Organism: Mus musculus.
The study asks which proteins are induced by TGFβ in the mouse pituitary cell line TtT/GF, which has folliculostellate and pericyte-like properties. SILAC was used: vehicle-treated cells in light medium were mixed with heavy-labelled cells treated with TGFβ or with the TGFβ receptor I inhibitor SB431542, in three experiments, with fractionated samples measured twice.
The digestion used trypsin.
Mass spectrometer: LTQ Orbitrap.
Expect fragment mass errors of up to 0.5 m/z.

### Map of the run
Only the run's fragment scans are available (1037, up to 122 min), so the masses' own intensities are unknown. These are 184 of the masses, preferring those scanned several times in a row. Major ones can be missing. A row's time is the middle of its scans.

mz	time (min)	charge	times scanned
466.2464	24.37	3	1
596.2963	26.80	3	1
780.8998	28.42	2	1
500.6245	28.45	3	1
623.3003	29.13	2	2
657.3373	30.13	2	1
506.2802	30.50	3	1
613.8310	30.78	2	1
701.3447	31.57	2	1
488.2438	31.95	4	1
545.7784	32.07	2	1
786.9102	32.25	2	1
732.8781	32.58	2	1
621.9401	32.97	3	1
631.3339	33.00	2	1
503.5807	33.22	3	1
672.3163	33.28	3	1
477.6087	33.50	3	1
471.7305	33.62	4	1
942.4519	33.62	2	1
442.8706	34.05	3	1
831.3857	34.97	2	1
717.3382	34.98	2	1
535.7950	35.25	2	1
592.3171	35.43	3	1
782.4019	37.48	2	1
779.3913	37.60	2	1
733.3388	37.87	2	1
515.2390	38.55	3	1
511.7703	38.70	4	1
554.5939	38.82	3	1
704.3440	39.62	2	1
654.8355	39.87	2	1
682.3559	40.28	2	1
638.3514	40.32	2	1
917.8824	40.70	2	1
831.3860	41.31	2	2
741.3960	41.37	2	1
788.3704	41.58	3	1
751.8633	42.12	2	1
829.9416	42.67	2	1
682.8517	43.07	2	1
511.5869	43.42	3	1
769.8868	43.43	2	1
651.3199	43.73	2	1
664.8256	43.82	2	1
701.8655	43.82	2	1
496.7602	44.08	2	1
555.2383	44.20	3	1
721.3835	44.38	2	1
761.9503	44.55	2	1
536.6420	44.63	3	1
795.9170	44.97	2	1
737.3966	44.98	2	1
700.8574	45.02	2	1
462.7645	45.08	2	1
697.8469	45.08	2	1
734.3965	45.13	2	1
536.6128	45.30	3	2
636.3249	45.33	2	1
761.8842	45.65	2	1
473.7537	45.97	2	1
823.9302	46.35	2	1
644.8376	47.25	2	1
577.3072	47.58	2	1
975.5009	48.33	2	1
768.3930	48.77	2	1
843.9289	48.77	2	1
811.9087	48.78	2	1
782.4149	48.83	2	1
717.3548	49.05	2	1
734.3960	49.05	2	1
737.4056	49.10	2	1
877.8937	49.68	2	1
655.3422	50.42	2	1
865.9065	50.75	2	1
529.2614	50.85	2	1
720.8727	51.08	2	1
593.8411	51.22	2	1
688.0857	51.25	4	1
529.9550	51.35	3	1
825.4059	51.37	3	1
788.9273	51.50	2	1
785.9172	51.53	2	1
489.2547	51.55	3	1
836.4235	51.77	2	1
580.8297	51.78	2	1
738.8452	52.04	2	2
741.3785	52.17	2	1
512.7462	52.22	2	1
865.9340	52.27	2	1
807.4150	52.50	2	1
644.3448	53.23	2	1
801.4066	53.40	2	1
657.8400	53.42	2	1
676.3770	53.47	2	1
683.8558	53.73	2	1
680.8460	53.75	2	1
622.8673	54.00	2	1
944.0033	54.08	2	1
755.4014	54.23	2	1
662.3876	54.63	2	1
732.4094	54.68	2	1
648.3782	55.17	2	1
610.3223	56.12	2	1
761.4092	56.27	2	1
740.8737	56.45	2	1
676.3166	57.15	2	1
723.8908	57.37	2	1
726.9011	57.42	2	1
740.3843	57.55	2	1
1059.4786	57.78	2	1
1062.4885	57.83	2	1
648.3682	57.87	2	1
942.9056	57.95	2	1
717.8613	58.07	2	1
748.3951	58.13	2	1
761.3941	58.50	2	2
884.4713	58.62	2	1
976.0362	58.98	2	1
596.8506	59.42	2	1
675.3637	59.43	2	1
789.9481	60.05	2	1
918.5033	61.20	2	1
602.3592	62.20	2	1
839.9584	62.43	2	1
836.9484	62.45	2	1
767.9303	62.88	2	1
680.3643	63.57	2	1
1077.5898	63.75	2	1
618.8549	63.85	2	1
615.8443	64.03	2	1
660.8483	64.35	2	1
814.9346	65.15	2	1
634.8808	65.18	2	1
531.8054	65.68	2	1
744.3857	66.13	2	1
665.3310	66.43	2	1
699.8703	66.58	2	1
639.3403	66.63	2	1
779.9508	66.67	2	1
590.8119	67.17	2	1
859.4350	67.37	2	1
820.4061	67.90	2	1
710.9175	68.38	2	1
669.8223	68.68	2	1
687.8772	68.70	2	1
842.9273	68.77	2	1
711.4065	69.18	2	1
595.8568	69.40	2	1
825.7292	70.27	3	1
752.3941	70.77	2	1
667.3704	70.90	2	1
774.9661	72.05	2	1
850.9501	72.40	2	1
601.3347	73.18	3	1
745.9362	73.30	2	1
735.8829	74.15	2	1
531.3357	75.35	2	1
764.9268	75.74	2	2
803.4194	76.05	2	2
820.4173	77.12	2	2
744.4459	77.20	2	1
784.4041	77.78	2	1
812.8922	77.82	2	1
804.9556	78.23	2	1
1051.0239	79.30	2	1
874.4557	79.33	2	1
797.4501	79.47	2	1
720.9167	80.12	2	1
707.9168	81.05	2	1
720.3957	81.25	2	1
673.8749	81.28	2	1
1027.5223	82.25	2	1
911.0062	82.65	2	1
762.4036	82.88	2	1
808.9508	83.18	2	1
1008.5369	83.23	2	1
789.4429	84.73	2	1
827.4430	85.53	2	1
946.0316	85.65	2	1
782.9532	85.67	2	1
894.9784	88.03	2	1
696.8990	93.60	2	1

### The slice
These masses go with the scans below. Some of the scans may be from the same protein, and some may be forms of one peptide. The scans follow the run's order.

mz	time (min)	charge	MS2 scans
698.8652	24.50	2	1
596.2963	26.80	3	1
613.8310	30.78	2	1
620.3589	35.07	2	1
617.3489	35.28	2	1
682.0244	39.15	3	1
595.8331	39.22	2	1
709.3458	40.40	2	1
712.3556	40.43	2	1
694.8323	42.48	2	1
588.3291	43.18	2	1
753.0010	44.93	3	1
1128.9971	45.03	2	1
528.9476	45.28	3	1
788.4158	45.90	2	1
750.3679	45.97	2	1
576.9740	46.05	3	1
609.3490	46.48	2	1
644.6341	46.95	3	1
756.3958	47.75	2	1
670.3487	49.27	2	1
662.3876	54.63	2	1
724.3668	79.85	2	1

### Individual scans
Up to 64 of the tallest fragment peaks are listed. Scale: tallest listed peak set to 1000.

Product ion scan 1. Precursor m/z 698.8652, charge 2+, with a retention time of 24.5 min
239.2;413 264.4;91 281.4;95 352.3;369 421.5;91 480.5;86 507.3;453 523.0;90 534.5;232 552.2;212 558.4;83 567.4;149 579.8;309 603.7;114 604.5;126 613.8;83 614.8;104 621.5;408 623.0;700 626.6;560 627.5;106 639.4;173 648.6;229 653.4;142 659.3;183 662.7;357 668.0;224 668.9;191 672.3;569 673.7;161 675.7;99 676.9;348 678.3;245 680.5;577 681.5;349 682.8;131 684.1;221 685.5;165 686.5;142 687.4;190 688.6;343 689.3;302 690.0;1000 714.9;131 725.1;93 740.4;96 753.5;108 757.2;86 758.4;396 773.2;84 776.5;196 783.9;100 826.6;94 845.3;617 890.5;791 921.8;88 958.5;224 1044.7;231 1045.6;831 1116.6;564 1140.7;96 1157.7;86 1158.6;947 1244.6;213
Ion assignments:
281.4	y2+
507.3	y4+
621.5	y5+
758.4	y6+
845.3	y7+
958.5	y8+
1045.6	y9+
1158.6	y10+
579.8	y10++
648.6	y11++
239.2	b2+
352.3	b3+
552.2	b5+
639.4	b6+
776.5	b7+
890.5	b8+
1116.6	b10+
1244.6	b11+
623.0	b11++
740.4	y6-H2O+
1140.7	y10-H2O+
690.0	parent-H2O++
Proposed peptide: THLSLSHNPEQK(+6.02) (prob. 99%)

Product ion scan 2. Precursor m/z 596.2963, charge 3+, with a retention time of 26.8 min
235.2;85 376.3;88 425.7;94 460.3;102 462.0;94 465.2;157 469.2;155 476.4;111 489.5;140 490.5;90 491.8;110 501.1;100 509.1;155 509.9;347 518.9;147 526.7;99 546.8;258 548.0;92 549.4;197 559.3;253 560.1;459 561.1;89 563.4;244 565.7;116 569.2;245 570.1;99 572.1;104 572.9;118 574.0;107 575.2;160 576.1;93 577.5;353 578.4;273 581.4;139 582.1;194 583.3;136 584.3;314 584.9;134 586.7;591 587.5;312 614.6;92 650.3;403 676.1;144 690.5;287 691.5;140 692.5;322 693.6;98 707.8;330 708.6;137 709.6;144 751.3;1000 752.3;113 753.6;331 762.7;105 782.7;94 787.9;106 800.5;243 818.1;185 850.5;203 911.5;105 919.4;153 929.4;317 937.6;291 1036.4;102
Ion assignments:
563.4	y5+
650.3	y6+
751.3	y7+
376.3	y7++
762.7	y14++
577.5	b5+
690.5	b6+
518.9	b9++
753.6	b14++
818.1	b15++
559.3	b5-H2O+
509.9	b9-H2O++
425.7	y8++ or b7++
460.3	b8-H2O++ or y9-H2O++
469.2	y9++ or b8++
476.4	y4+ or y13+++
549.4	y10++ or a5+
850.5	y8+ or b7+
937.6	y9+ or b8+
691.5	b6+ M+1
752.3	y7+ M+1
Proposed peptide: TR(+6.02)PESIC(+57.02)SVTSSGHEK(+6.02) (prob. 99%)

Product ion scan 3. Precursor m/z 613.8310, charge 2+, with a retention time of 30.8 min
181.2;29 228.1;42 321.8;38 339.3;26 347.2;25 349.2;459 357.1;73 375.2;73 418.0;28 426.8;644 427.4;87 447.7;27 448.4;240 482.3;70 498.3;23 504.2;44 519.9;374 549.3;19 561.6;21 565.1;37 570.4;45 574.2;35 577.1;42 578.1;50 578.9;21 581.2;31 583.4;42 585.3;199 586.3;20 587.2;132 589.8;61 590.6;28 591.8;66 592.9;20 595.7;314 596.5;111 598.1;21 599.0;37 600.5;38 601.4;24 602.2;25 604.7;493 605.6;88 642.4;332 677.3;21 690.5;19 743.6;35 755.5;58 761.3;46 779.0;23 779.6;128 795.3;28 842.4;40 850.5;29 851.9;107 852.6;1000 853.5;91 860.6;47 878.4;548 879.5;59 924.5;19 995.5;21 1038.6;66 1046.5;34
Ion assignments:
181.2	y1+
349.2	y3+
448.4	y4+
642.4	y6+
755.5	y7+
852.6	y8+
426.8	y8++
1038.6	y10+
519.9	y10++
570.4	y11++
375.2	b4+
779.6	b8+
878.4	b9+
1046.5	b11+
228.1	b3-H2O+
357.1	b4-H2O+
761.3	b8-H2O+
347.2	a4+
850.5	a9+
585.3	b6+ or y5+
604.7	parent-H2O++
853.5	y8+ M+1
879.5	b9+ M+1
Proposed peptide: STGEPLGHVPAR(+6.02) (prob. 99%)

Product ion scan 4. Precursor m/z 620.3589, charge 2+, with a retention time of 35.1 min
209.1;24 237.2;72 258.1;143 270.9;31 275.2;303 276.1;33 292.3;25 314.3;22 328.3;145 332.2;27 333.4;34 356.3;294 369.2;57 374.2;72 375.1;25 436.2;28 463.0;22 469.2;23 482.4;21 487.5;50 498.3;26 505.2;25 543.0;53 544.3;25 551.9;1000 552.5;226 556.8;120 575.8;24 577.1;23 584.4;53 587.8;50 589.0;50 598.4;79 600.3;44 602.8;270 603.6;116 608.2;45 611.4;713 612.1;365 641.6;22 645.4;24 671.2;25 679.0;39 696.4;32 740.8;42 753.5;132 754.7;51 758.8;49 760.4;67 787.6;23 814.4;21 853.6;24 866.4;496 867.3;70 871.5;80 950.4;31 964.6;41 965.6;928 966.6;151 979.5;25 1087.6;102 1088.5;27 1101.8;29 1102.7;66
Ion assignments:
369.2	y3+
482.4	y4+
696.4	y6+
753.5	y7+
866.4	y8+
965.6	y9+
1102.7	y10+
551.9	y10++
275.2	b2+
374.2	b3+
544.3	b5+
645.4	b6+
871.5	b8+
1087.6	b10+
356.3	b3-H2O+
853.6	b8-H2O+
611.4	parent-H2O++
375.1	b3+ M+1
867.3	y8+ M+1
966.6	y9+ M+1
1088.5	b10+ M+1
Proposed peptide: HHVLGTIITDK(+6.02) (prob. 99%)

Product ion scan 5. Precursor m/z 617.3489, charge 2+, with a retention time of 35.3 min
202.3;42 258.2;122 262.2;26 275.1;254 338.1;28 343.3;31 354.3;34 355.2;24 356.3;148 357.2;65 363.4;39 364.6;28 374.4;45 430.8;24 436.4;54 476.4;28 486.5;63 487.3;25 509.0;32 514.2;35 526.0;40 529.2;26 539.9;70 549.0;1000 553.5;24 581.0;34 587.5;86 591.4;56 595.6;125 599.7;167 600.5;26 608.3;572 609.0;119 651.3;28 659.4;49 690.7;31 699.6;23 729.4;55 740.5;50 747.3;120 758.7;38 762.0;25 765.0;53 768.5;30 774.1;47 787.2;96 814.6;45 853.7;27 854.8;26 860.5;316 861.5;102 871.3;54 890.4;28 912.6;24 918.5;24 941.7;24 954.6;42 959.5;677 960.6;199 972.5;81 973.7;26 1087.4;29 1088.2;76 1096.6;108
Relative to scan 4, the neutral mass is about 6.02 Da lighter. The peaks in common include that scan's b2+ and b10+. Moved by the same mass, divided by the ion's charge: that scan's y7+ to 747.3, y8+ to 860.5, y9+ to 959.5, y10+ to 1096.6, y10++ to 549.0.
Ion assignments:
262.2	y2+
747.3	y7+
860.5	y8+
959.5	y9+
1096.6	y10+
549.0	y10++
275.1	b2+
972.5	b9+
1087.4	b10+
729.4	y7-H2O+
356.3	b3-H2O+
954.6	b9-H2O+
608.3	parent-H2O++
861.5	y8+ M+1
960.6	y9+ M+1
Proposed peptide: HHVLGTIITDK (prob. 99%)

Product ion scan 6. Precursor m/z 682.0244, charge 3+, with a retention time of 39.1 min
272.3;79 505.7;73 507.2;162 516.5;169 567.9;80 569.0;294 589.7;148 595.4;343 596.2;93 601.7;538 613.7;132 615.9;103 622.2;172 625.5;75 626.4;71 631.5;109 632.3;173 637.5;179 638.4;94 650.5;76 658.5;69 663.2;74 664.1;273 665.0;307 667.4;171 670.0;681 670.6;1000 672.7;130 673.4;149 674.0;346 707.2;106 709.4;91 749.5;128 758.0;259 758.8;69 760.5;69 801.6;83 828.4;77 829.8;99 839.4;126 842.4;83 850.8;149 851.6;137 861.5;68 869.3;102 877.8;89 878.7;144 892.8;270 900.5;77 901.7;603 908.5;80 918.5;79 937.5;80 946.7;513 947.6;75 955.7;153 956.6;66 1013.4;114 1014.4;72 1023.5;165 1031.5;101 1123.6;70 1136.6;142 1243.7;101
Ion assignments:
632.3	y5+
760.5	y6+
861.5	y7+
918.5	y8+
1031.5	y9+
516.5	y9++
1243.7	y11+
622.2	y11++
758.0	y13++
505.7	y13+++
850.8	y14++
567.9	y14+++
901.7	y15++
601.7	y15+++
667.4	b5+
801.6	b6+
1013.4	b8+
707.2	b12++
828.4	b14++
877.8	b15++
946.7	b16++
631.5	b16+++
272.3	y2-H2O+
900.5	y8-H2O+
937.5	b16-H2O++
1014.4	b8+ M+1
Proposed peptide: IETWHK(+6.02)PDLGTQENVHK(+6.02) (prob. 99%)

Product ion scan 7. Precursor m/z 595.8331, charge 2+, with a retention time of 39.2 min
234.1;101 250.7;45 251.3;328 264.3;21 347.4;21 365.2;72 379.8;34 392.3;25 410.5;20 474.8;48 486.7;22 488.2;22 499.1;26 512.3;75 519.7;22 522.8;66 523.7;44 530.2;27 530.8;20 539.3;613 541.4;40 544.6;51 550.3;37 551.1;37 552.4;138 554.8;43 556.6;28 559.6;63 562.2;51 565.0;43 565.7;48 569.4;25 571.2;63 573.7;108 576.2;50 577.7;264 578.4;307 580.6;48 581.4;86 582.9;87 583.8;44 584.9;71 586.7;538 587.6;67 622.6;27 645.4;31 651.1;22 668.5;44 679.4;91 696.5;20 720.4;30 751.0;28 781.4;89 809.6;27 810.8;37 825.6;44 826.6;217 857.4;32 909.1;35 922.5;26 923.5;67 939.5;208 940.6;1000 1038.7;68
Ion assignments:
410.5	y3+
679.4	y6+
826.6	y7+
940.6	y8+
539.3	y9++
251.3	b2+
365.2	b3+
512.3	b4+
569.4	b5+
668.5	b6+
781.4	b7+
1038.7	b9+
392.3	y3-H2O+
922.5	y8-H2O+
234.1	b2-NH3+
552.4	b5-NH3+
586.7	parent-H2O++
Proposed peptide: IHNFGVIQEK(+6.02) (prob. 99%)

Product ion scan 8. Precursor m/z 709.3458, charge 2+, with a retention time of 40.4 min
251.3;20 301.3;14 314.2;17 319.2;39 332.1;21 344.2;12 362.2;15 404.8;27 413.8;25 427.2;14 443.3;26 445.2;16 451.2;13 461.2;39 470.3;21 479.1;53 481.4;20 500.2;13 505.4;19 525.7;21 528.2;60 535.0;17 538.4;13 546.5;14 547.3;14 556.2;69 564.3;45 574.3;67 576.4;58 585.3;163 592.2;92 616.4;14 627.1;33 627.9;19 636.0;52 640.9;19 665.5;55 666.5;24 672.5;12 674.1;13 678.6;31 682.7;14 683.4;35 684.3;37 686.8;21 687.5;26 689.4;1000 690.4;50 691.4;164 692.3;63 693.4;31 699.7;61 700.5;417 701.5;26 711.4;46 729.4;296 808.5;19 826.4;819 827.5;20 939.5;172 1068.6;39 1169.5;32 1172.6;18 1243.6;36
Ion assignments:
689.4	y6+
826.4	y7+
939.5	y8+
470.3	y8++
1068.6	y9+
1169.5	y10+
585.3	y10++
636.0	y11++
479.1	b4+
729.4	b6+
1172.6	b10+
1243.6	b11+
332.1	b3-H2O+
461.2	b4-H2O+
711.4	b6-H2O+
564.3	a5+
592.2	y5+ or b5+
700.5	parent-H2O++
690.4	y6+ M+1
827.5	y7+ M+1
Proposed peptide: FTTEIHPSC(+57.02)VAR (prob. 99%)

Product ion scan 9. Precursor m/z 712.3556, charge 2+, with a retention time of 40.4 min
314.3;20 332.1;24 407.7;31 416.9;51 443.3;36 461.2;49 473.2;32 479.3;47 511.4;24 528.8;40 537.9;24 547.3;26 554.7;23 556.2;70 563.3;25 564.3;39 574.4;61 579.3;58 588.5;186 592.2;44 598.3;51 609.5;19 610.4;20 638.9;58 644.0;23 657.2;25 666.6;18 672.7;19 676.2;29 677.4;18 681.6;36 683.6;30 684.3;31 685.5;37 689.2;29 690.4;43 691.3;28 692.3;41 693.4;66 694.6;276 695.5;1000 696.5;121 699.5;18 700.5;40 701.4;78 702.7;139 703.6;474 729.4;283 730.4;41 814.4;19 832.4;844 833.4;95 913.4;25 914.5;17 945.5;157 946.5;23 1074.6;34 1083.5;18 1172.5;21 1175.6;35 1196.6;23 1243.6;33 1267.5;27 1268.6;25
Against scan 8, the neutral mass is about 6.02 Da heavier. Shared peaks include scan 8's b4+, b6+, b10+ and b11+. Shifted by that mass: that scan's y6+ to 695.5, y7+ to 832.4, y8+ to 945.5, y9+ to 1074.6, y10+ to 1175.6.
Ion assignments:
511.4	y4+
598.3	y5+
695.5	y6+
832.4	y7+
416.9	y7++
945.5	y8+
1074.6	y9+
1175.6	y10+
588.5	y10++
638.9	y11++
479.3	b4+
592.2	b5+
729.4	b6+
913.4	b8+
1172.5	b10+
1243.6	b11+
814.4	y7-H2O+
332.1	b3-H2O+
461.2	b4-H2O+
574.4	b5-H2O+
564.3	a5+
701.4	a6+
703.6	parent-H2O++
696.5	y6+ M+1
730.4	b6+ M+1
833.4	y7+ M+1
914.5	b8+ M+1
946.5	y8+ M+1
Proposed peptide: FTTEIHPSC(+57.02)VAR(+6.02) (prob. 99%)

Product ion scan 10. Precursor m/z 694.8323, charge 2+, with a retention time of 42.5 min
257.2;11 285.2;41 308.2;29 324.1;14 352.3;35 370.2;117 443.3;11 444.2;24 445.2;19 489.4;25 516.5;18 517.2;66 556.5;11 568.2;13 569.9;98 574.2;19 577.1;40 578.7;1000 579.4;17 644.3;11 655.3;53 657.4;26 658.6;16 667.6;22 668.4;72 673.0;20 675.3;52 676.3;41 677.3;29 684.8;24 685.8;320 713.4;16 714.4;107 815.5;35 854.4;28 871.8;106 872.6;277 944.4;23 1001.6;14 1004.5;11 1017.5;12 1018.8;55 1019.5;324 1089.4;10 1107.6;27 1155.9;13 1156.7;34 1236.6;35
Ion assignments:
714.4	y6+
815.5	y7+
872.6	y8+
1019.5	y9+
1156.7	y10+
578.7	y10++
370.2	b3+
517.2	b4+
675.3	b6+
944.4	b9+
1107.6	b10+
1236.6	b11+
569.9	y10-H2O++
352.3	b3-H2O+
657.4	b6-H2O+
489.4	a4+
685.8	parent-H2O++
Proposed peptide: TMHFGTPTAYEK(+6.02) (prob. 99%)

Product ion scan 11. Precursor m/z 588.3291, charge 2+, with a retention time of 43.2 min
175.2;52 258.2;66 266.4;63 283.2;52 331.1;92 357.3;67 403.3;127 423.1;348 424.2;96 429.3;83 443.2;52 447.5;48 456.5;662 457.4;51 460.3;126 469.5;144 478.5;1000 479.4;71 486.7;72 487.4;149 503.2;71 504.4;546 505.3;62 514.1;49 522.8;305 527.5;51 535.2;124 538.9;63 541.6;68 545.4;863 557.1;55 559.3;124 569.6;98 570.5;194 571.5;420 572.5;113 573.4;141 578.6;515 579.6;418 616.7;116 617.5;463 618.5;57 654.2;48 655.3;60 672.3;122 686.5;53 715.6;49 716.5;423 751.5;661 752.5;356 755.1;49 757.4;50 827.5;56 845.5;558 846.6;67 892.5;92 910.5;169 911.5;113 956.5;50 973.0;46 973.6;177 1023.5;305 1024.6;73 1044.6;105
Ion assignments:
266.4	y2+
403.3	y3+
504.4	y4+
617.5	y5+
716.5	y6+
845.5	y7+
973.6	y8+
1044.6	y9+
522.8	y9++
331.1	b3+
460.3	b4+
559.3	b5+
672.3	b6+
910.5	b8+
1023.5	b9+
827.5	y7-H2O+
443.2	b4-NH3+
655.3	b6-NH3+
892.5	b8-H2O+
175.2	a2+
487.4	y8++ or y4-NH3+
505.3	y4+ M+1
618.5	y5+ M+1
846.6	y7+ M+1
911.5	b8+ M+1
1024.6	b9+ M+1
Proposed peptide: MAQEVLTHLK(+6.02) (prob. 99%)

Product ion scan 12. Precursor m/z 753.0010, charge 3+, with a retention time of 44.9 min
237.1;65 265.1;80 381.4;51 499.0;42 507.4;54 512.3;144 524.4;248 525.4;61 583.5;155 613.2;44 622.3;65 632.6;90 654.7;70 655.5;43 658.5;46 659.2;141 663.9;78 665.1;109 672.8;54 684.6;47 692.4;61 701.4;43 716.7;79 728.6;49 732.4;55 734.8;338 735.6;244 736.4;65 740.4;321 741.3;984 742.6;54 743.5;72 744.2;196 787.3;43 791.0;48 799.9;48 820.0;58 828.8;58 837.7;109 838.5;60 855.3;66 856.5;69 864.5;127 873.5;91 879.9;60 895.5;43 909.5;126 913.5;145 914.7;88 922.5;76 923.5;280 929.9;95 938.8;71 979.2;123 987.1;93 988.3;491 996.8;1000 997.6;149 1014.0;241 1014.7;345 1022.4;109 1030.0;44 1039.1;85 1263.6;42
Ion assignments:
381.4	y3+
512.3	y4+
583.5	y5+
741.3	y7+
856.5	y8+
913.5	y9+
1014.7	y10+
799.9	y16++
879.9	y17++
923.5	y18++
996.8	y19++
665.1	y19+++
265.1	b2+
659.2	b5+
622.3	b11++
672.8	b12++
701.4	b13++
787.3	b15++
837.7	b16++
873.5	b17++
988.3	b19++
1039.1	b20++
895.5	y9-H2O+
740.4	y15-H2O++
864.5	b17-H2O++
929.9	b18-H2O++
237.1	a2+
732.4	a6+
914.7	y9+ M+1
Proposed peptide: TYFSC(+57.02)TSAHTSTGDGTAMVTR(+6.02) (prob. 99%)

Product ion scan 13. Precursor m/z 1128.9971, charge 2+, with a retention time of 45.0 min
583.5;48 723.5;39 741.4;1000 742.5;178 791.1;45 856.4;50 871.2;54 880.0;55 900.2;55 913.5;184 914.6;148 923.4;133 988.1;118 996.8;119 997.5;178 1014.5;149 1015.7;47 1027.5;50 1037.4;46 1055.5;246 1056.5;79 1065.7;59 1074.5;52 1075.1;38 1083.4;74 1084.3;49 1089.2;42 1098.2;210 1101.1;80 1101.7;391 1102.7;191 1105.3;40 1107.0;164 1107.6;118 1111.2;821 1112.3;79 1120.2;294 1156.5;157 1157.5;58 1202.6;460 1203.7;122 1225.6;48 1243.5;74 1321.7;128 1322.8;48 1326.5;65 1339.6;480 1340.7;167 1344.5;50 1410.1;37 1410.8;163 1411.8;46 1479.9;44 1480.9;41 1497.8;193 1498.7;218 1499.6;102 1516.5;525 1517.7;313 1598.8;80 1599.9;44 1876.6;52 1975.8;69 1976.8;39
The same neutral mass as scan 12, at another charge and at about the same time. Recurring here: that scan's y5+, y7+, y8+, y9+, y10+, y17++, y18++ and y19++.
Ion assignments:
583.5	y5+
741.4	y7+
856.4	y8+
913.5	y9+
1014.5	y10+
1101.7	y11+
1202.6	y12+
1339.6	y13+
1410.8	y14+
1497.8	y15+
1598.8	y16+
880.0	y17++
923.4	y18++
996.8	y19++
1055.5	b9+
1156.5	b10+
1243.5	b11+
1344.5	b12+
1516.5	b14+
723.5	y7-H2O+
1321.7	y13-H2O+
988.1	y19-H2O++
1037.4	b9-H2O+
1225.6	b11-H2O+
1326.5	b12-H2O+
1498.7	b14-H2O+
1027.5	a9+
1120.2	parent-H2O++
742.5	y7+ M+1
1015.7	y10+ M+1
1056.5	b9+ M+1
1102.7	y11+ M+1
1157.5	b10+ M+1
1203.7	y12+ M+1
1322.8	y13-H2O+ M+1
1340.7	y13+ M+1
1411.8	y14+ M+1
1499.6	b14-H2O+ M+1
1517.7	b14+ M+1
1599.9	y16+ M+1
Proposed peptide: TYFSC(+57.02)TSAHTSTGDGTAMVTR(+6.02) (prob. 99%)

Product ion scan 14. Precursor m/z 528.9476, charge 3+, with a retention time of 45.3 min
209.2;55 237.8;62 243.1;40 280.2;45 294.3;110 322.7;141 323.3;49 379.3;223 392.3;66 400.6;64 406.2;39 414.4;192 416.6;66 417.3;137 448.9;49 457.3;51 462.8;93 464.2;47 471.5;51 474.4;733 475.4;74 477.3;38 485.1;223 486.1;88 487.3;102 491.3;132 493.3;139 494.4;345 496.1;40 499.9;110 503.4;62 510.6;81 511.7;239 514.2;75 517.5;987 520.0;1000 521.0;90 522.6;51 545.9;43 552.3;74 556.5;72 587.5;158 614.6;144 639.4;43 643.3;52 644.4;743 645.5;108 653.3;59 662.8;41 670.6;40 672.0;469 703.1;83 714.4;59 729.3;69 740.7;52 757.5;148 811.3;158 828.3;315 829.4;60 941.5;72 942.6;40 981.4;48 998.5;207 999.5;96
Ion assignments:
280.2	y2+
417.3	y3+
209.2	y3++
474.4	y4+
237.8	y4++
587.5	y5+
294.3	y5++
644.4	y6+
322.7	y6++
757.5	y7+
379.3	y7++
464.2	y9++
545.9	y10++
614.6	y11++
672.0	y12++
243.1	b2+
729.3	b6+
828.3	b7+
941.5	b8+
471.5	b8++
998.5	b9+
499.9	b9++
556.5	b10++
653.3	b12++
703.1	b13++
457.3	y4-NH3+
477.3	b4-H2O+
475.4	y4+ M+1
645.5	y6+ M+1
829.4	b7+ M+1
942.6	b8+ M+1
999.5	b9+ M+1
Proposed peptide: NQDHYAVLGLGHVR(+6.02) (prob. 99%)

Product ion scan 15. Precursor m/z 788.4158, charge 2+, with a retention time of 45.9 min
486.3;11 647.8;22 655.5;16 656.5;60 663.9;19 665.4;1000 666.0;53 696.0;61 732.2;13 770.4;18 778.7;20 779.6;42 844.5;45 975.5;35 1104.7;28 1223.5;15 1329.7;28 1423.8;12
Ion assignments:
844.5	y8+
975.5	y9+
1104.7	y10+
1329.7	y12+
665.4	y12++
1423.8	b13+
656.5	y12-H2O++
779.6	parent-H2O++
Proposed peptide: FVPQEMGPHTVTVK(+6.02) (prob. 90%)

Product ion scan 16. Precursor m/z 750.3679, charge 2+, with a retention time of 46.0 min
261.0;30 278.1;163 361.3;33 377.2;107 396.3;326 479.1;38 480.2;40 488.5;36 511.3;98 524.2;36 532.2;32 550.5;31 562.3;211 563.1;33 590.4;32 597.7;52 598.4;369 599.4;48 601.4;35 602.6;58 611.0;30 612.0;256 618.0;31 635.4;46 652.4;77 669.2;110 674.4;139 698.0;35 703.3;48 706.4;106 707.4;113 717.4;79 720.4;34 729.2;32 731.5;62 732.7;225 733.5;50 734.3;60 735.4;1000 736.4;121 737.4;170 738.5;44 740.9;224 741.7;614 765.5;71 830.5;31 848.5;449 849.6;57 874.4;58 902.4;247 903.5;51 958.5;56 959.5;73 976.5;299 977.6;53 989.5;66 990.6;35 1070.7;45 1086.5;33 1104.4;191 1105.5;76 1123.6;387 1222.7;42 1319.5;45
Ion assignments:
396.3	y3+
511.3	y4+
598.4	y5+
735.4	y6+
848.5	y7+
976.5	y8+
1123.6	y9+
562.3	y9++
1222.7	y10+
612.0	y10++
669.2	y11++
278.1	b2+
377.2	b3+
524.2	b4+
652.4	b5+
765.5	b6+
902.4	b7+
989.5	b8+
1104.4	b9+
717.4	y6-H2O+
830.5	y7-H2O+
958.5	y8-H2O+
959.5	y8-NH3+
635.4	b5-NH3+
1086.5	b9-H2O+
737.4	a6+
874.4	a7+
741.7	parent-H2O++
599.4	y5+ M+1
736.4	y6+ M+1
849.6	y7+ M+1
903.5	b7+ M+1
977.6	y8+ M+1
990.6	b8+ M+1
Proposed peptide: YNVFQIHSDSQR(+6.02) (prob. 99%)

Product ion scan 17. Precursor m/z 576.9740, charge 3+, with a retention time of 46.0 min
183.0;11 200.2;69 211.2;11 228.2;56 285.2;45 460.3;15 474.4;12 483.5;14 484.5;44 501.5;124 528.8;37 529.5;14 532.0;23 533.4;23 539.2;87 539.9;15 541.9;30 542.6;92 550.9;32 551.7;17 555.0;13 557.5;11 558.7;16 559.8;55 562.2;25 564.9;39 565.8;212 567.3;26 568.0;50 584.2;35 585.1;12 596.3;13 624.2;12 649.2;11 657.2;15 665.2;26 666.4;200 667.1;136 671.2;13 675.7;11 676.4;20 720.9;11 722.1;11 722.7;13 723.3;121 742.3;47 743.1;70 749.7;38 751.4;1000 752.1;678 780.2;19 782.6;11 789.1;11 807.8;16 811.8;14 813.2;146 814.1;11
Ion assignments:
528.8	y10++
666.4	y12++
723.3	y13++
751.4	y14++
501.5	y14+++
539.2	y15+++
228.2	b2+
285.2	b3+
532.0	b9++
567.3	b10++
200.2	a2+
Proposed peptide: NLGLFQHHDAITGTAK(+6.02) (prob. 99%)

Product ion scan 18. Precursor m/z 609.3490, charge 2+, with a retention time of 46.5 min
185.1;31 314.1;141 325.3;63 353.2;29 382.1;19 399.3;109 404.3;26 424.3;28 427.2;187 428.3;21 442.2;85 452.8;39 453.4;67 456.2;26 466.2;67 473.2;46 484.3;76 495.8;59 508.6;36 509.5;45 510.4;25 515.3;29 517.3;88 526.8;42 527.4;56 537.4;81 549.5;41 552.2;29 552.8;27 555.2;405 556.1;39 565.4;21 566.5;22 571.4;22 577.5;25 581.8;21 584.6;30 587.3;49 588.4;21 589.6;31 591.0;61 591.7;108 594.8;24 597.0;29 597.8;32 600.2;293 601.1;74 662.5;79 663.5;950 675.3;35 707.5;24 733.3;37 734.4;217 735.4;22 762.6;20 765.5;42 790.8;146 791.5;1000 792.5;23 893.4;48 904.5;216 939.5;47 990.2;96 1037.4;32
Ion assignments:
325.3	y3+
566.5	y5+
663.5	y6+
734.4	y7+
791.5	y8+
904.5	y9+
517.3	y10++
185.1	b2+
314.1	b3+
427.2	b4+
484.3	b5+
555.2	b6+
765.5	b8+
893.4	b9+
1037.4	b11+
466.2	b5-H2O+
537.4	b6-H2O+
399.3	a4+
456.2	a5+
600.2	parent-H2O++
428.3	b4+ M+1
556.1	b6+ M+1
735.4	y7+ M+1
792.5	y8+ M+1
Proposed peptide: LAEIGAPIQGSR(+6.02) (prob. 99%)

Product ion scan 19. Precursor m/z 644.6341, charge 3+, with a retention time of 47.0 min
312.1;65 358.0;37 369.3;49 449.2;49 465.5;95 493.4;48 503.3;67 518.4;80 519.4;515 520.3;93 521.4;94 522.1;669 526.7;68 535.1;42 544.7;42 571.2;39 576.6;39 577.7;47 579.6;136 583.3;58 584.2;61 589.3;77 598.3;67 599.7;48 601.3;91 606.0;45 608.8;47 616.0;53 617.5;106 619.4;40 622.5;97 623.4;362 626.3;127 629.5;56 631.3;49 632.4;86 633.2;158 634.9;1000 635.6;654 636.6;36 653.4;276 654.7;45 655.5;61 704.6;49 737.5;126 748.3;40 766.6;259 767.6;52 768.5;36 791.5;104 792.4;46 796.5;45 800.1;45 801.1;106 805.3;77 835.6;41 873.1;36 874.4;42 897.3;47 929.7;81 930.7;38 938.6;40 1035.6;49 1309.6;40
Ion assignments:
623.4	y5+
737.5	y6+
369.3	y6++
801.1	y14++
835.6	b8+
1035.6	b10+
518.4	b10++
598.3	b11++
1309.6	b12+
655.5	b12++
796.5	b15++
Proposed peptide: SPFPVHVAEAC(+57.02)NPNAC(+57.02)R(+6.02) (prob. 99%)

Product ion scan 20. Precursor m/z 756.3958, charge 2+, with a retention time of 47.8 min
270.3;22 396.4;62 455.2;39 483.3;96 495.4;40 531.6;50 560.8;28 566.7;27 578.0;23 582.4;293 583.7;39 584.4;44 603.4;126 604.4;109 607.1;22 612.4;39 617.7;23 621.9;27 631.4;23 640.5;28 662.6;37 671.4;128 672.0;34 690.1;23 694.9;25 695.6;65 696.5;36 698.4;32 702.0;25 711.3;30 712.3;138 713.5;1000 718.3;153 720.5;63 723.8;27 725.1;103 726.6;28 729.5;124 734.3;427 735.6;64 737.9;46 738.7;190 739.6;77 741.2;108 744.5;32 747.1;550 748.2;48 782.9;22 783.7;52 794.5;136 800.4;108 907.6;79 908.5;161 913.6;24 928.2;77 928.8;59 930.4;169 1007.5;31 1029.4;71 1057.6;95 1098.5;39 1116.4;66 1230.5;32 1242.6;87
Ion assignments:
396.4	y3+
495.4	y4+
582.4	y5+
729.5	y6+
800.4	y7+
1057.6	y9+
1242.6	y11+
621.9	y11++
671.4	y12++
270.3	b3+
455.2	b5+
712.3	b7+
930.4	b9+
1230.5	b12+
711.3	y6-H2O+
913.6	b9-NH3+
1098.5	b11-H2O+
747.1	parent-H2O++
Proposed peptide: VAVGQEQAFSVNTR(+6.02) (prob. 99%)

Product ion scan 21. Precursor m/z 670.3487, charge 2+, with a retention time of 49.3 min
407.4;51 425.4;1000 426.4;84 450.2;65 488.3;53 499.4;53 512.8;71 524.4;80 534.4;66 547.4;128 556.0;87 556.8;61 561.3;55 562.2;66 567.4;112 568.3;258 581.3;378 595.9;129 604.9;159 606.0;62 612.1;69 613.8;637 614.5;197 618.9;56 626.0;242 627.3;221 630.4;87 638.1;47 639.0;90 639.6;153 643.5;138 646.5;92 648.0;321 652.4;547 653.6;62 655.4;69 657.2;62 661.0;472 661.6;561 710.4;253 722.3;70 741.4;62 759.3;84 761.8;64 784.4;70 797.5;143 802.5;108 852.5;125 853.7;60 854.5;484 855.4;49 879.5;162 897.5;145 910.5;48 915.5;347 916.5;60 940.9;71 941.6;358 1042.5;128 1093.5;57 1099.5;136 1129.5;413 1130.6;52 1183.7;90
Ion assignments:
425.4	y3+
524.4	y4+
581.3	y5+
710.4	y6+
797.5	y7+
854.5	y8+
941.6	y9+
1042.5	y10+
1129.5	y11+
613.8	y12++
630.4	b7+
759.3	b8+
915.5	b10+
604.9	y12-H2O++
741.4	b8-H2O+
897.5	b10-H2O+
661.6	parent-H2O++
426.4	y3+ M+1
855.4	y8+ M+1
916.5	b10+ M+1
1130.6	y11+ M+1
Proposed peptide: LPSTSGSEGVPFR(+6.02) (prob. 99%)

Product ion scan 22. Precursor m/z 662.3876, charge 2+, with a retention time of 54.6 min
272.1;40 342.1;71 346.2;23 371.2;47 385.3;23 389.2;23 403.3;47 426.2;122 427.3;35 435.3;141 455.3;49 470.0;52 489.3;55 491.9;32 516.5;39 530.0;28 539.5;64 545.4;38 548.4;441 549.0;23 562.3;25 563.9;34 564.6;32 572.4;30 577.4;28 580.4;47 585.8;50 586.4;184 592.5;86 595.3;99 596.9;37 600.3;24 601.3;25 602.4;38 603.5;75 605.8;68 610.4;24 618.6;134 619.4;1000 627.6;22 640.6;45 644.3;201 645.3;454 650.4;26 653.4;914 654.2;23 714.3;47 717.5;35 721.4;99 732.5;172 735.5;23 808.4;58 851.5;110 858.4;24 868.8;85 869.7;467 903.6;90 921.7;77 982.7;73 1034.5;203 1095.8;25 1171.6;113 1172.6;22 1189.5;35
Ion assignments:
403.3	y3+
516.5	y4+
603.5	y5+
732.5	y6+
869.7	y7+
435.3	y7++
982.7	y8+
1095.8	y9+
548.4	y9++
342.1	b3+
455.3	b4+
592.5	b5+
721.4	b6+
808.4	b7+
921.7	b8+
1034.5	b9+
1171.6	b10+
385.3	y3-H2O+
851.5	y7-H2O+
426.2	y7-H2O++
903.6	b8-H2O+
586.4	y5-NH3+ or b10++
653.4	parent-H2O++
1172.6	b10+ M+1
Proposed peptide: LDLIHESILHK(+6.02) (prob. 99%)

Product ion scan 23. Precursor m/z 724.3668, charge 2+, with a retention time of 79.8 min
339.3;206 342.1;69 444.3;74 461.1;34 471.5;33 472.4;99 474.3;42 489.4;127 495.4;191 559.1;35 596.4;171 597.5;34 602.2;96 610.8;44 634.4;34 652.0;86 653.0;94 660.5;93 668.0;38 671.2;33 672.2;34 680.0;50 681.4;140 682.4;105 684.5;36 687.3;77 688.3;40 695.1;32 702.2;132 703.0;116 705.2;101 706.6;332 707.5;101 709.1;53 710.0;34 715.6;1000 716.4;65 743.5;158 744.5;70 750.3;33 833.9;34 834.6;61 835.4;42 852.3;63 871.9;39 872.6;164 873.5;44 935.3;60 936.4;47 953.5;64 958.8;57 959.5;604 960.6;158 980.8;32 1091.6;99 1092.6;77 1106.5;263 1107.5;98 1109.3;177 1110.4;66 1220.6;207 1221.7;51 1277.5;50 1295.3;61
Ion assignments:
339.3	y2+
495.4	y4+
596.4	y5+
743.5	y6+
872.6	y7+
959.5	y8+
1106.5	y9+
1220.6	y10+
610.8	y10++
660.5	y11++
342.1	b4+
489.4	b5+
705.2	b7+
852.3	b8+
953.5	b9+
472.4	b5-NH3+
687.3	b7-H2O+
1091.6	b11-H2O+
1277.5	b12-H2O+
461.1	a5+
715.6	parent-H2O++
597.5	y5+ M+1
744.5	y6+ M+1
873.5	y7+ M+1
960.6	y8+ M+1
1107.5	y9+ M+1
1221.7	y10+ M+1
Proposed peptide: AGVNFSEFTGVWK(+6.02) (prob. 99%)

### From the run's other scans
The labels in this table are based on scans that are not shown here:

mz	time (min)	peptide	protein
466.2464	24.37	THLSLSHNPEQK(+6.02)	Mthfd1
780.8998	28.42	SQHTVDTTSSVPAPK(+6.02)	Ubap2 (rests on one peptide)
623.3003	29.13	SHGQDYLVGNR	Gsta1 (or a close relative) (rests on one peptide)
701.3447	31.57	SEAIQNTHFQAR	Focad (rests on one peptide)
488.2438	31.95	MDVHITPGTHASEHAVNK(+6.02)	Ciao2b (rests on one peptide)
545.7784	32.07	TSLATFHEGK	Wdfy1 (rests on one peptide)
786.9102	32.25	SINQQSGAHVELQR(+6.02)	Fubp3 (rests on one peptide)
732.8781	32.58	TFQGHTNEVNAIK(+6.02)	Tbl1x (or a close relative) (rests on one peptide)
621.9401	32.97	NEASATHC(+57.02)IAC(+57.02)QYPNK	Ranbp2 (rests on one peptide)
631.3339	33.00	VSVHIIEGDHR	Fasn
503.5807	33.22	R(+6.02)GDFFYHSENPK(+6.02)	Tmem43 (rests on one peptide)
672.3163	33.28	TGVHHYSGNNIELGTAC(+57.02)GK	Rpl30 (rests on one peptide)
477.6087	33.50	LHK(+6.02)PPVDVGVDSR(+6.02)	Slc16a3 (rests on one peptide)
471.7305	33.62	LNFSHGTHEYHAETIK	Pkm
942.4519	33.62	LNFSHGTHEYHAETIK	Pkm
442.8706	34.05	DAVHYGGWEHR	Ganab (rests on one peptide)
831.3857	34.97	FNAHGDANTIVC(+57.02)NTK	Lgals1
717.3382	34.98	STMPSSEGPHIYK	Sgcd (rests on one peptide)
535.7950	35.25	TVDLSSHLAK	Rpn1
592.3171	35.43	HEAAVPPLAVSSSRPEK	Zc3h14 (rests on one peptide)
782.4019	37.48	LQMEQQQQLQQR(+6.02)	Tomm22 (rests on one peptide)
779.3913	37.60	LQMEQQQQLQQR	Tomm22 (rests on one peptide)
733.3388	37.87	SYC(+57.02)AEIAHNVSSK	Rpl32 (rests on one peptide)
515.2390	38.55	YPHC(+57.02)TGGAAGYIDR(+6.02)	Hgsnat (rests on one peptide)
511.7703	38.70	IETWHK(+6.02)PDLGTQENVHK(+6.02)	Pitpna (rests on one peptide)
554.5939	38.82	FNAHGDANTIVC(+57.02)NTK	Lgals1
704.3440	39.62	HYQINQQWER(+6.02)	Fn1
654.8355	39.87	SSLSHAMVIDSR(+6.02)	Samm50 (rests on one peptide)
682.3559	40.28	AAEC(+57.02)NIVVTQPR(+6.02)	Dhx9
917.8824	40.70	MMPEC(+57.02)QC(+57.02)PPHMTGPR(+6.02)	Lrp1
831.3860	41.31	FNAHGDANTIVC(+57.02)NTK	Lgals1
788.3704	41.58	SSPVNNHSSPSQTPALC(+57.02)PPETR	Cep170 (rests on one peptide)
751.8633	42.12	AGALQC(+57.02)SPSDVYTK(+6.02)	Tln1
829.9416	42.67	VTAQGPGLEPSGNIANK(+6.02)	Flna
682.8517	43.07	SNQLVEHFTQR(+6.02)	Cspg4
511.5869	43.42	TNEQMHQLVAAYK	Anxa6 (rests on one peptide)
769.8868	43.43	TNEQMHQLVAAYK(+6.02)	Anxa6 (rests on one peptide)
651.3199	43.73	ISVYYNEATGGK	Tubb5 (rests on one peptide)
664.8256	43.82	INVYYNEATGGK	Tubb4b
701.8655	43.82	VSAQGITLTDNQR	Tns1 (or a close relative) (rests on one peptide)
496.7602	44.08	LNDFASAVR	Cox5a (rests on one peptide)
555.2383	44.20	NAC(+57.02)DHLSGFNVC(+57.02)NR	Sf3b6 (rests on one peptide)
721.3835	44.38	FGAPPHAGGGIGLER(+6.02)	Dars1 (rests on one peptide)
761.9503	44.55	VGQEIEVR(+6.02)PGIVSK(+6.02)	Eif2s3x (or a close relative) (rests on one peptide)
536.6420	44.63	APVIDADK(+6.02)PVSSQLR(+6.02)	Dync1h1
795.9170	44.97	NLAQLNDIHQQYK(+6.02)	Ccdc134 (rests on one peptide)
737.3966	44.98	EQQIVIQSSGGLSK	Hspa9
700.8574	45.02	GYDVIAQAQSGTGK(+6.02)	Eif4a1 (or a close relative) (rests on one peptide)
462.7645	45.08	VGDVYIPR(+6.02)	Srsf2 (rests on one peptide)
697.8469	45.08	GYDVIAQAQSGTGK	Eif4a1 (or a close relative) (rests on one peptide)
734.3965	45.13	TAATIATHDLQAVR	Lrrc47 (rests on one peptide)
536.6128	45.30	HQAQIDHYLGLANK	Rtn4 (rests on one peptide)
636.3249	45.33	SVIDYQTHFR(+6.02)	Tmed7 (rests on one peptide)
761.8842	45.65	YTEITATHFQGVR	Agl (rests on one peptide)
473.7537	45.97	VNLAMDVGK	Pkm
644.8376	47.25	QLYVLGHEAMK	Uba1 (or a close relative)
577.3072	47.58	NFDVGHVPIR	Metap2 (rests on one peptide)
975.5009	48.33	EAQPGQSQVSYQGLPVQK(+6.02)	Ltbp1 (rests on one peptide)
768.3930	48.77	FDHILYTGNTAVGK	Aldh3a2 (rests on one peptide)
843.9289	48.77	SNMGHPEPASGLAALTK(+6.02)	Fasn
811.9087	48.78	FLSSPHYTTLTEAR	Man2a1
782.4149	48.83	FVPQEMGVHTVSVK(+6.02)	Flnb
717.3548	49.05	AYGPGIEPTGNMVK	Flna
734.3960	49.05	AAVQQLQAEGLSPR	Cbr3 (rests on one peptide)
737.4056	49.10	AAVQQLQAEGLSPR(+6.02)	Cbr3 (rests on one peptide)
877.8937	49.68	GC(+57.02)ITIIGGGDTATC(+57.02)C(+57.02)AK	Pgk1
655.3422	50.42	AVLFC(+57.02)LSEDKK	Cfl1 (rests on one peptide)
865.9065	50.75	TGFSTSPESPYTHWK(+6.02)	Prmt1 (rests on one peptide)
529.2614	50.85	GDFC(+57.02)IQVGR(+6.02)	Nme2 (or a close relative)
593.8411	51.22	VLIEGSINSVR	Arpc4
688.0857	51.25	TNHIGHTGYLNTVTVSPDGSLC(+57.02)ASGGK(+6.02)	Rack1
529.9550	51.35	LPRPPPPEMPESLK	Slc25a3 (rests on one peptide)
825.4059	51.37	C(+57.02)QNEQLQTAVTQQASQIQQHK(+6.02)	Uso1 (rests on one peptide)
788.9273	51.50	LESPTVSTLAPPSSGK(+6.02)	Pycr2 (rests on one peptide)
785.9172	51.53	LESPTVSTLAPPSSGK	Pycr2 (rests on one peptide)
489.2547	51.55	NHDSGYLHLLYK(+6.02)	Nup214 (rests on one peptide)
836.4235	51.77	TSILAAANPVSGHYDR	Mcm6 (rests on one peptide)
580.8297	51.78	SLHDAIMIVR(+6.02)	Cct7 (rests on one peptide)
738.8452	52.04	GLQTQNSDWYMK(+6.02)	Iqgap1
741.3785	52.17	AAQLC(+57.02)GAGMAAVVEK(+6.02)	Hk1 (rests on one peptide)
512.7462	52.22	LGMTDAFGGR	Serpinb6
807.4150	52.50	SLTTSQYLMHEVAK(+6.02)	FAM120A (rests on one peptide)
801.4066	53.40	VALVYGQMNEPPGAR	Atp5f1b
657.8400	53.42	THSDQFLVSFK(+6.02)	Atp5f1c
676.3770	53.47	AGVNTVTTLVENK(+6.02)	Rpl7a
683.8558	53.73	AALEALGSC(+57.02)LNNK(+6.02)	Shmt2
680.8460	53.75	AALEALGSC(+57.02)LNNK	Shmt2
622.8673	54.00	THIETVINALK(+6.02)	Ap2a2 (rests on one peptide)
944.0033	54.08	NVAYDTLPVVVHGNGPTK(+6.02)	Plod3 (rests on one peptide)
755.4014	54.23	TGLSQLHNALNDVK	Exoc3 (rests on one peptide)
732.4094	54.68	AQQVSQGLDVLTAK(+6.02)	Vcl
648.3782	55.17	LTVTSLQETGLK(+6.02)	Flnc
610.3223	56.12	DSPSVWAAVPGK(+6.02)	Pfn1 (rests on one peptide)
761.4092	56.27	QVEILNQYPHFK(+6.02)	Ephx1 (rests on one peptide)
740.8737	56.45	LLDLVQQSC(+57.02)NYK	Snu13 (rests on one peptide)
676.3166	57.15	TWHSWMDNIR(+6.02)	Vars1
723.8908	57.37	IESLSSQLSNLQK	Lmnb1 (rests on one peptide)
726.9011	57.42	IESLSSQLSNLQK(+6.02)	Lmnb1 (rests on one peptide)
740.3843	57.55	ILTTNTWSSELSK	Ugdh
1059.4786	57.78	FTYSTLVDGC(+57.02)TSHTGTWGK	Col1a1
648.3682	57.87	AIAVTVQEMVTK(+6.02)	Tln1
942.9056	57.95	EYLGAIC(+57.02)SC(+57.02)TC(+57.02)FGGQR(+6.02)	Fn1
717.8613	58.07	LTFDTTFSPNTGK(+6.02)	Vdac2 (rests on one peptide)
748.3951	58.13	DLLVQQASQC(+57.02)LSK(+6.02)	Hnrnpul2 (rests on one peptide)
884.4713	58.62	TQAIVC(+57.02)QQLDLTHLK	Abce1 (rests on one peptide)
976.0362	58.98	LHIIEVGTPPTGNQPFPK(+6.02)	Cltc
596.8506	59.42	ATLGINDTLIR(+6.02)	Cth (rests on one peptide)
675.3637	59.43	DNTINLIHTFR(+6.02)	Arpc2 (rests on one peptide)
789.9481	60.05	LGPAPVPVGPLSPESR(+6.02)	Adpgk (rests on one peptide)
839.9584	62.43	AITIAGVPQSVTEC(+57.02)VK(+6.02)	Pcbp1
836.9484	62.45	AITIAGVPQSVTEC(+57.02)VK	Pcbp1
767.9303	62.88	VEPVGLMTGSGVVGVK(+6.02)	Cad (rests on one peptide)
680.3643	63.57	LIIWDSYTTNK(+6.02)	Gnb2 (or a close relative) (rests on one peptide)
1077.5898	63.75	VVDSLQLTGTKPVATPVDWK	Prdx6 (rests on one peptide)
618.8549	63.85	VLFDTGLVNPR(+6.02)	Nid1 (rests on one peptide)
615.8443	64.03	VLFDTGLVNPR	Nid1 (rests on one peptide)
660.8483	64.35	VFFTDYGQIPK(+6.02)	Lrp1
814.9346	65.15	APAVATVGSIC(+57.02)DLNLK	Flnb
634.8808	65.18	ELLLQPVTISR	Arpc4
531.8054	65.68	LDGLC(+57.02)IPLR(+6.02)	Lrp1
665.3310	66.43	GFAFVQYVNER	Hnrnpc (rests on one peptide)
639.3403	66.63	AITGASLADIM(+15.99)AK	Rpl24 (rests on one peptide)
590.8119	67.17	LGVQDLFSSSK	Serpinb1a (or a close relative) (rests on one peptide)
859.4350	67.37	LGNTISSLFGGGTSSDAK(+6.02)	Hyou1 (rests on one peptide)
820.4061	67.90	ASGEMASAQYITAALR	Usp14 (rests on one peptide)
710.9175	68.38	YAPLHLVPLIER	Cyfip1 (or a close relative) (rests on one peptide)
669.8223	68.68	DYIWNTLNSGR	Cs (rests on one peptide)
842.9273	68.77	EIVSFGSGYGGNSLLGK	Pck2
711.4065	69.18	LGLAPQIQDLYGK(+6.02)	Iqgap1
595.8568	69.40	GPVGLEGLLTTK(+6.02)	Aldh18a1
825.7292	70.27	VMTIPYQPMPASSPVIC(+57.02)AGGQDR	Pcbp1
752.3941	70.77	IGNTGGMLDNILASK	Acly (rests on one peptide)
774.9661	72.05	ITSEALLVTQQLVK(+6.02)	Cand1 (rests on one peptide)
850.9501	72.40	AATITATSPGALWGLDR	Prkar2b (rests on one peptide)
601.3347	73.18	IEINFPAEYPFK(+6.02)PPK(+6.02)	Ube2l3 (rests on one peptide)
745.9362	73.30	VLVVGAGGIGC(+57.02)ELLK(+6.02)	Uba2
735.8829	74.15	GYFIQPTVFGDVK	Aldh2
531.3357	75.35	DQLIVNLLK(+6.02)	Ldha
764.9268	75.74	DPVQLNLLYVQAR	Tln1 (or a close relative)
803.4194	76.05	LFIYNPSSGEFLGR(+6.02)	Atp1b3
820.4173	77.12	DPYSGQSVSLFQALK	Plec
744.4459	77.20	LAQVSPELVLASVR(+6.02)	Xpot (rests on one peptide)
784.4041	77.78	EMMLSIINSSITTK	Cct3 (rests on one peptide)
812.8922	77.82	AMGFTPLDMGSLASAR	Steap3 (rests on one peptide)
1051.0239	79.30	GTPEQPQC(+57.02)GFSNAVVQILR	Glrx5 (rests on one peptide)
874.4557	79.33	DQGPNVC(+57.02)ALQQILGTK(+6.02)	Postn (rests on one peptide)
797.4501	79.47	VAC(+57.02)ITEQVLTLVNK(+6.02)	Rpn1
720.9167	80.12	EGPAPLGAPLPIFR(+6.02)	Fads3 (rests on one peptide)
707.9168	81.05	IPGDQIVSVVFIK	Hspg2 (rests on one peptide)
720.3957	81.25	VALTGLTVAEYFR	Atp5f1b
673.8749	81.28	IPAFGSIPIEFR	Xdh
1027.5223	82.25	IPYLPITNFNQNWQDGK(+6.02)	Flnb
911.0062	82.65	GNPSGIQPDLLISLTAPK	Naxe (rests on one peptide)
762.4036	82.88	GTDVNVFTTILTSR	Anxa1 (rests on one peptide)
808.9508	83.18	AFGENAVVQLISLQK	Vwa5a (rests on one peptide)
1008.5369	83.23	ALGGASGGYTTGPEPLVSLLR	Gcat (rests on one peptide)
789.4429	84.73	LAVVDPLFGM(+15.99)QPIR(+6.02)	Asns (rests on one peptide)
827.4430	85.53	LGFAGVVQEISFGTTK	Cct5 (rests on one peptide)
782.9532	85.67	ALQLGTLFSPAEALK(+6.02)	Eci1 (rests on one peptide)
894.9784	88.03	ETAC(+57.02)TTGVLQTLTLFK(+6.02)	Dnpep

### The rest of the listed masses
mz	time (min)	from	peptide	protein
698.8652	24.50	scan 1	THLSLSHNPEQK(+6.02)	Mthfd1
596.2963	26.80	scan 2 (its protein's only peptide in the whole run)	TR(+6.02)PESIC(+57.02)SVTSSGHEK(+6.02)	Plekha5 (rests on one peptide)
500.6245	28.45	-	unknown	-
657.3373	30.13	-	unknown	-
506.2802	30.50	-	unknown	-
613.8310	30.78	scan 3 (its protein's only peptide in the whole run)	STGEPLGHVPAR(+6.02)	Lpp (rests on one peptide)
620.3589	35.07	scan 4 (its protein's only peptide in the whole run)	HHVLGTIITDK(+6.02)	Nomo1 (rests on one peptide)
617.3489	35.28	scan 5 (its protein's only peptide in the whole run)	HHVLGTIITDK	Nomo1 (rests on one peptide)
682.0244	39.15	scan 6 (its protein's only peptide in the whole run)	IETWHK(+6.02)PDLGTQENVHK(+6.02)	Pitpna (rests on one peptide)
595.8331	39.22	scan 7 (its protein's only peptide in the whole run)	IHNFGVIQEK(+6.02)	Acadvl (rests on one peptide)
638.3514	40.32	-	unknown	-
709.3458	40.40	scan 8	FTTEIHPSC(+57.02)VAR	Epha2
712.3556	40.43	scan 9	FTTEIHPSC(+57.02)VAR(+6.02)	Epha2
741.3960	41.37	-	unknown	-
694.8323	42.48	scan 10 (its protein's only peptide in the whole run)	TMHFGTPTAYEK(+6.02)	Xpnpep1 (rests on one peptide)
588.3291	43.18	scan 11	MAQEVLTHLK(+6.02)	Xpo1
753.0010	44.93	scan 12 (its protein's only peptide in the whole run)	TYFSC(+57.02)TSAHTSTGDGTAMVTR(+6.02)	Sdha (rests on one peptide)
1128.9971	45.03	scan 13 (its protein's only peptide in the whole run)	TYFSC(+57.02)TSAHTSTGDGTAMVTR(+6.02)	Sdha (rests on one peptide)
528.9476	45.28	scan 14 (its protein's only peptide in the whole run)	NQDHYAVLGLGHVR(+6.02)	Dnajc2 (rests on one peptide)
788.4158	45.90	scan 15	FVPQEMGPHTVTVK(+6.02)	Flnc
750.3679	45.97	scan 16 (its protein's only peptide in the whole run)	YNVFQIHSDSQR(+6.02)	Sec24d (rests on one peptide)
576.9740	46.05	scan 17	NLGLFQHHDAITGTAK(+6.02)	Man2a1
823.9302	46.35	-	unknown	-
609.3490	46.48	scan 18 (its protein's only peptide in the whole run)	LAEIGAPIQGSR(+6.02)	Sf3b2 (rests on one peptide)
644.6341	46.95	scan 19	SPFPVHVAEAC(+57.02)NPNAC(+57.02)R(+6.02)	Flnc
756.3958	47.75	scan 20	VAVGQEQAFSVNTR(+6.02)	Flnc
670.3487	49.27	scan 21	LPSTSGSEGVPFR(+6.02)	Epha2
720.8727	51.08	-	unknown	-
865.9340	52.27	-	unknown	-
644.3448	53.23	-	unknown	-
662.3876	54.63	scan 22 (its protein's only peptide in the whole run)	LDLIHESILHK(+6.02)	Eif4g2 (rests on one peptide)
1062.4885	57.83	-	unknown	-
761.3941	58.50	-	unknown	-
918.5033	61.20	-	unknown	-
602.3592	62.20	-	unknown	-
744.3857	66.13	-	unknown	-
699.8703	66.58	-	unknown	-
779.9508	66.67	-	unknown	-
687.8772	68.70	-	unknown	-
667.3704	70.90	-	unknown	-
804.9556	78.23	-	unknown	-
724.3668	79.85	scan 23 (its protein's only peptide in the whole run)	AGVNFSEFTGVWK(+6.02)	Pdcd6 (rests on one peptide)
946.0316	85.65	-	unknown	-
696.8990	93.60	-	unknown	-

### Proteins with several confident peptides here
- Scans 8, 9 and 21: 2 peptides of Ephrin type-A receptor 2 (Epha2, Q03145). These scans cover residues 605-616 and 896-908 of its 977 residues.
- Scans 15, 19 and 20: 3 peptides of Filamin-C (Flnc, Q8VHX6). These scans cover residues 463-479, 979-992 and 2279-2292 of its 2726 residues.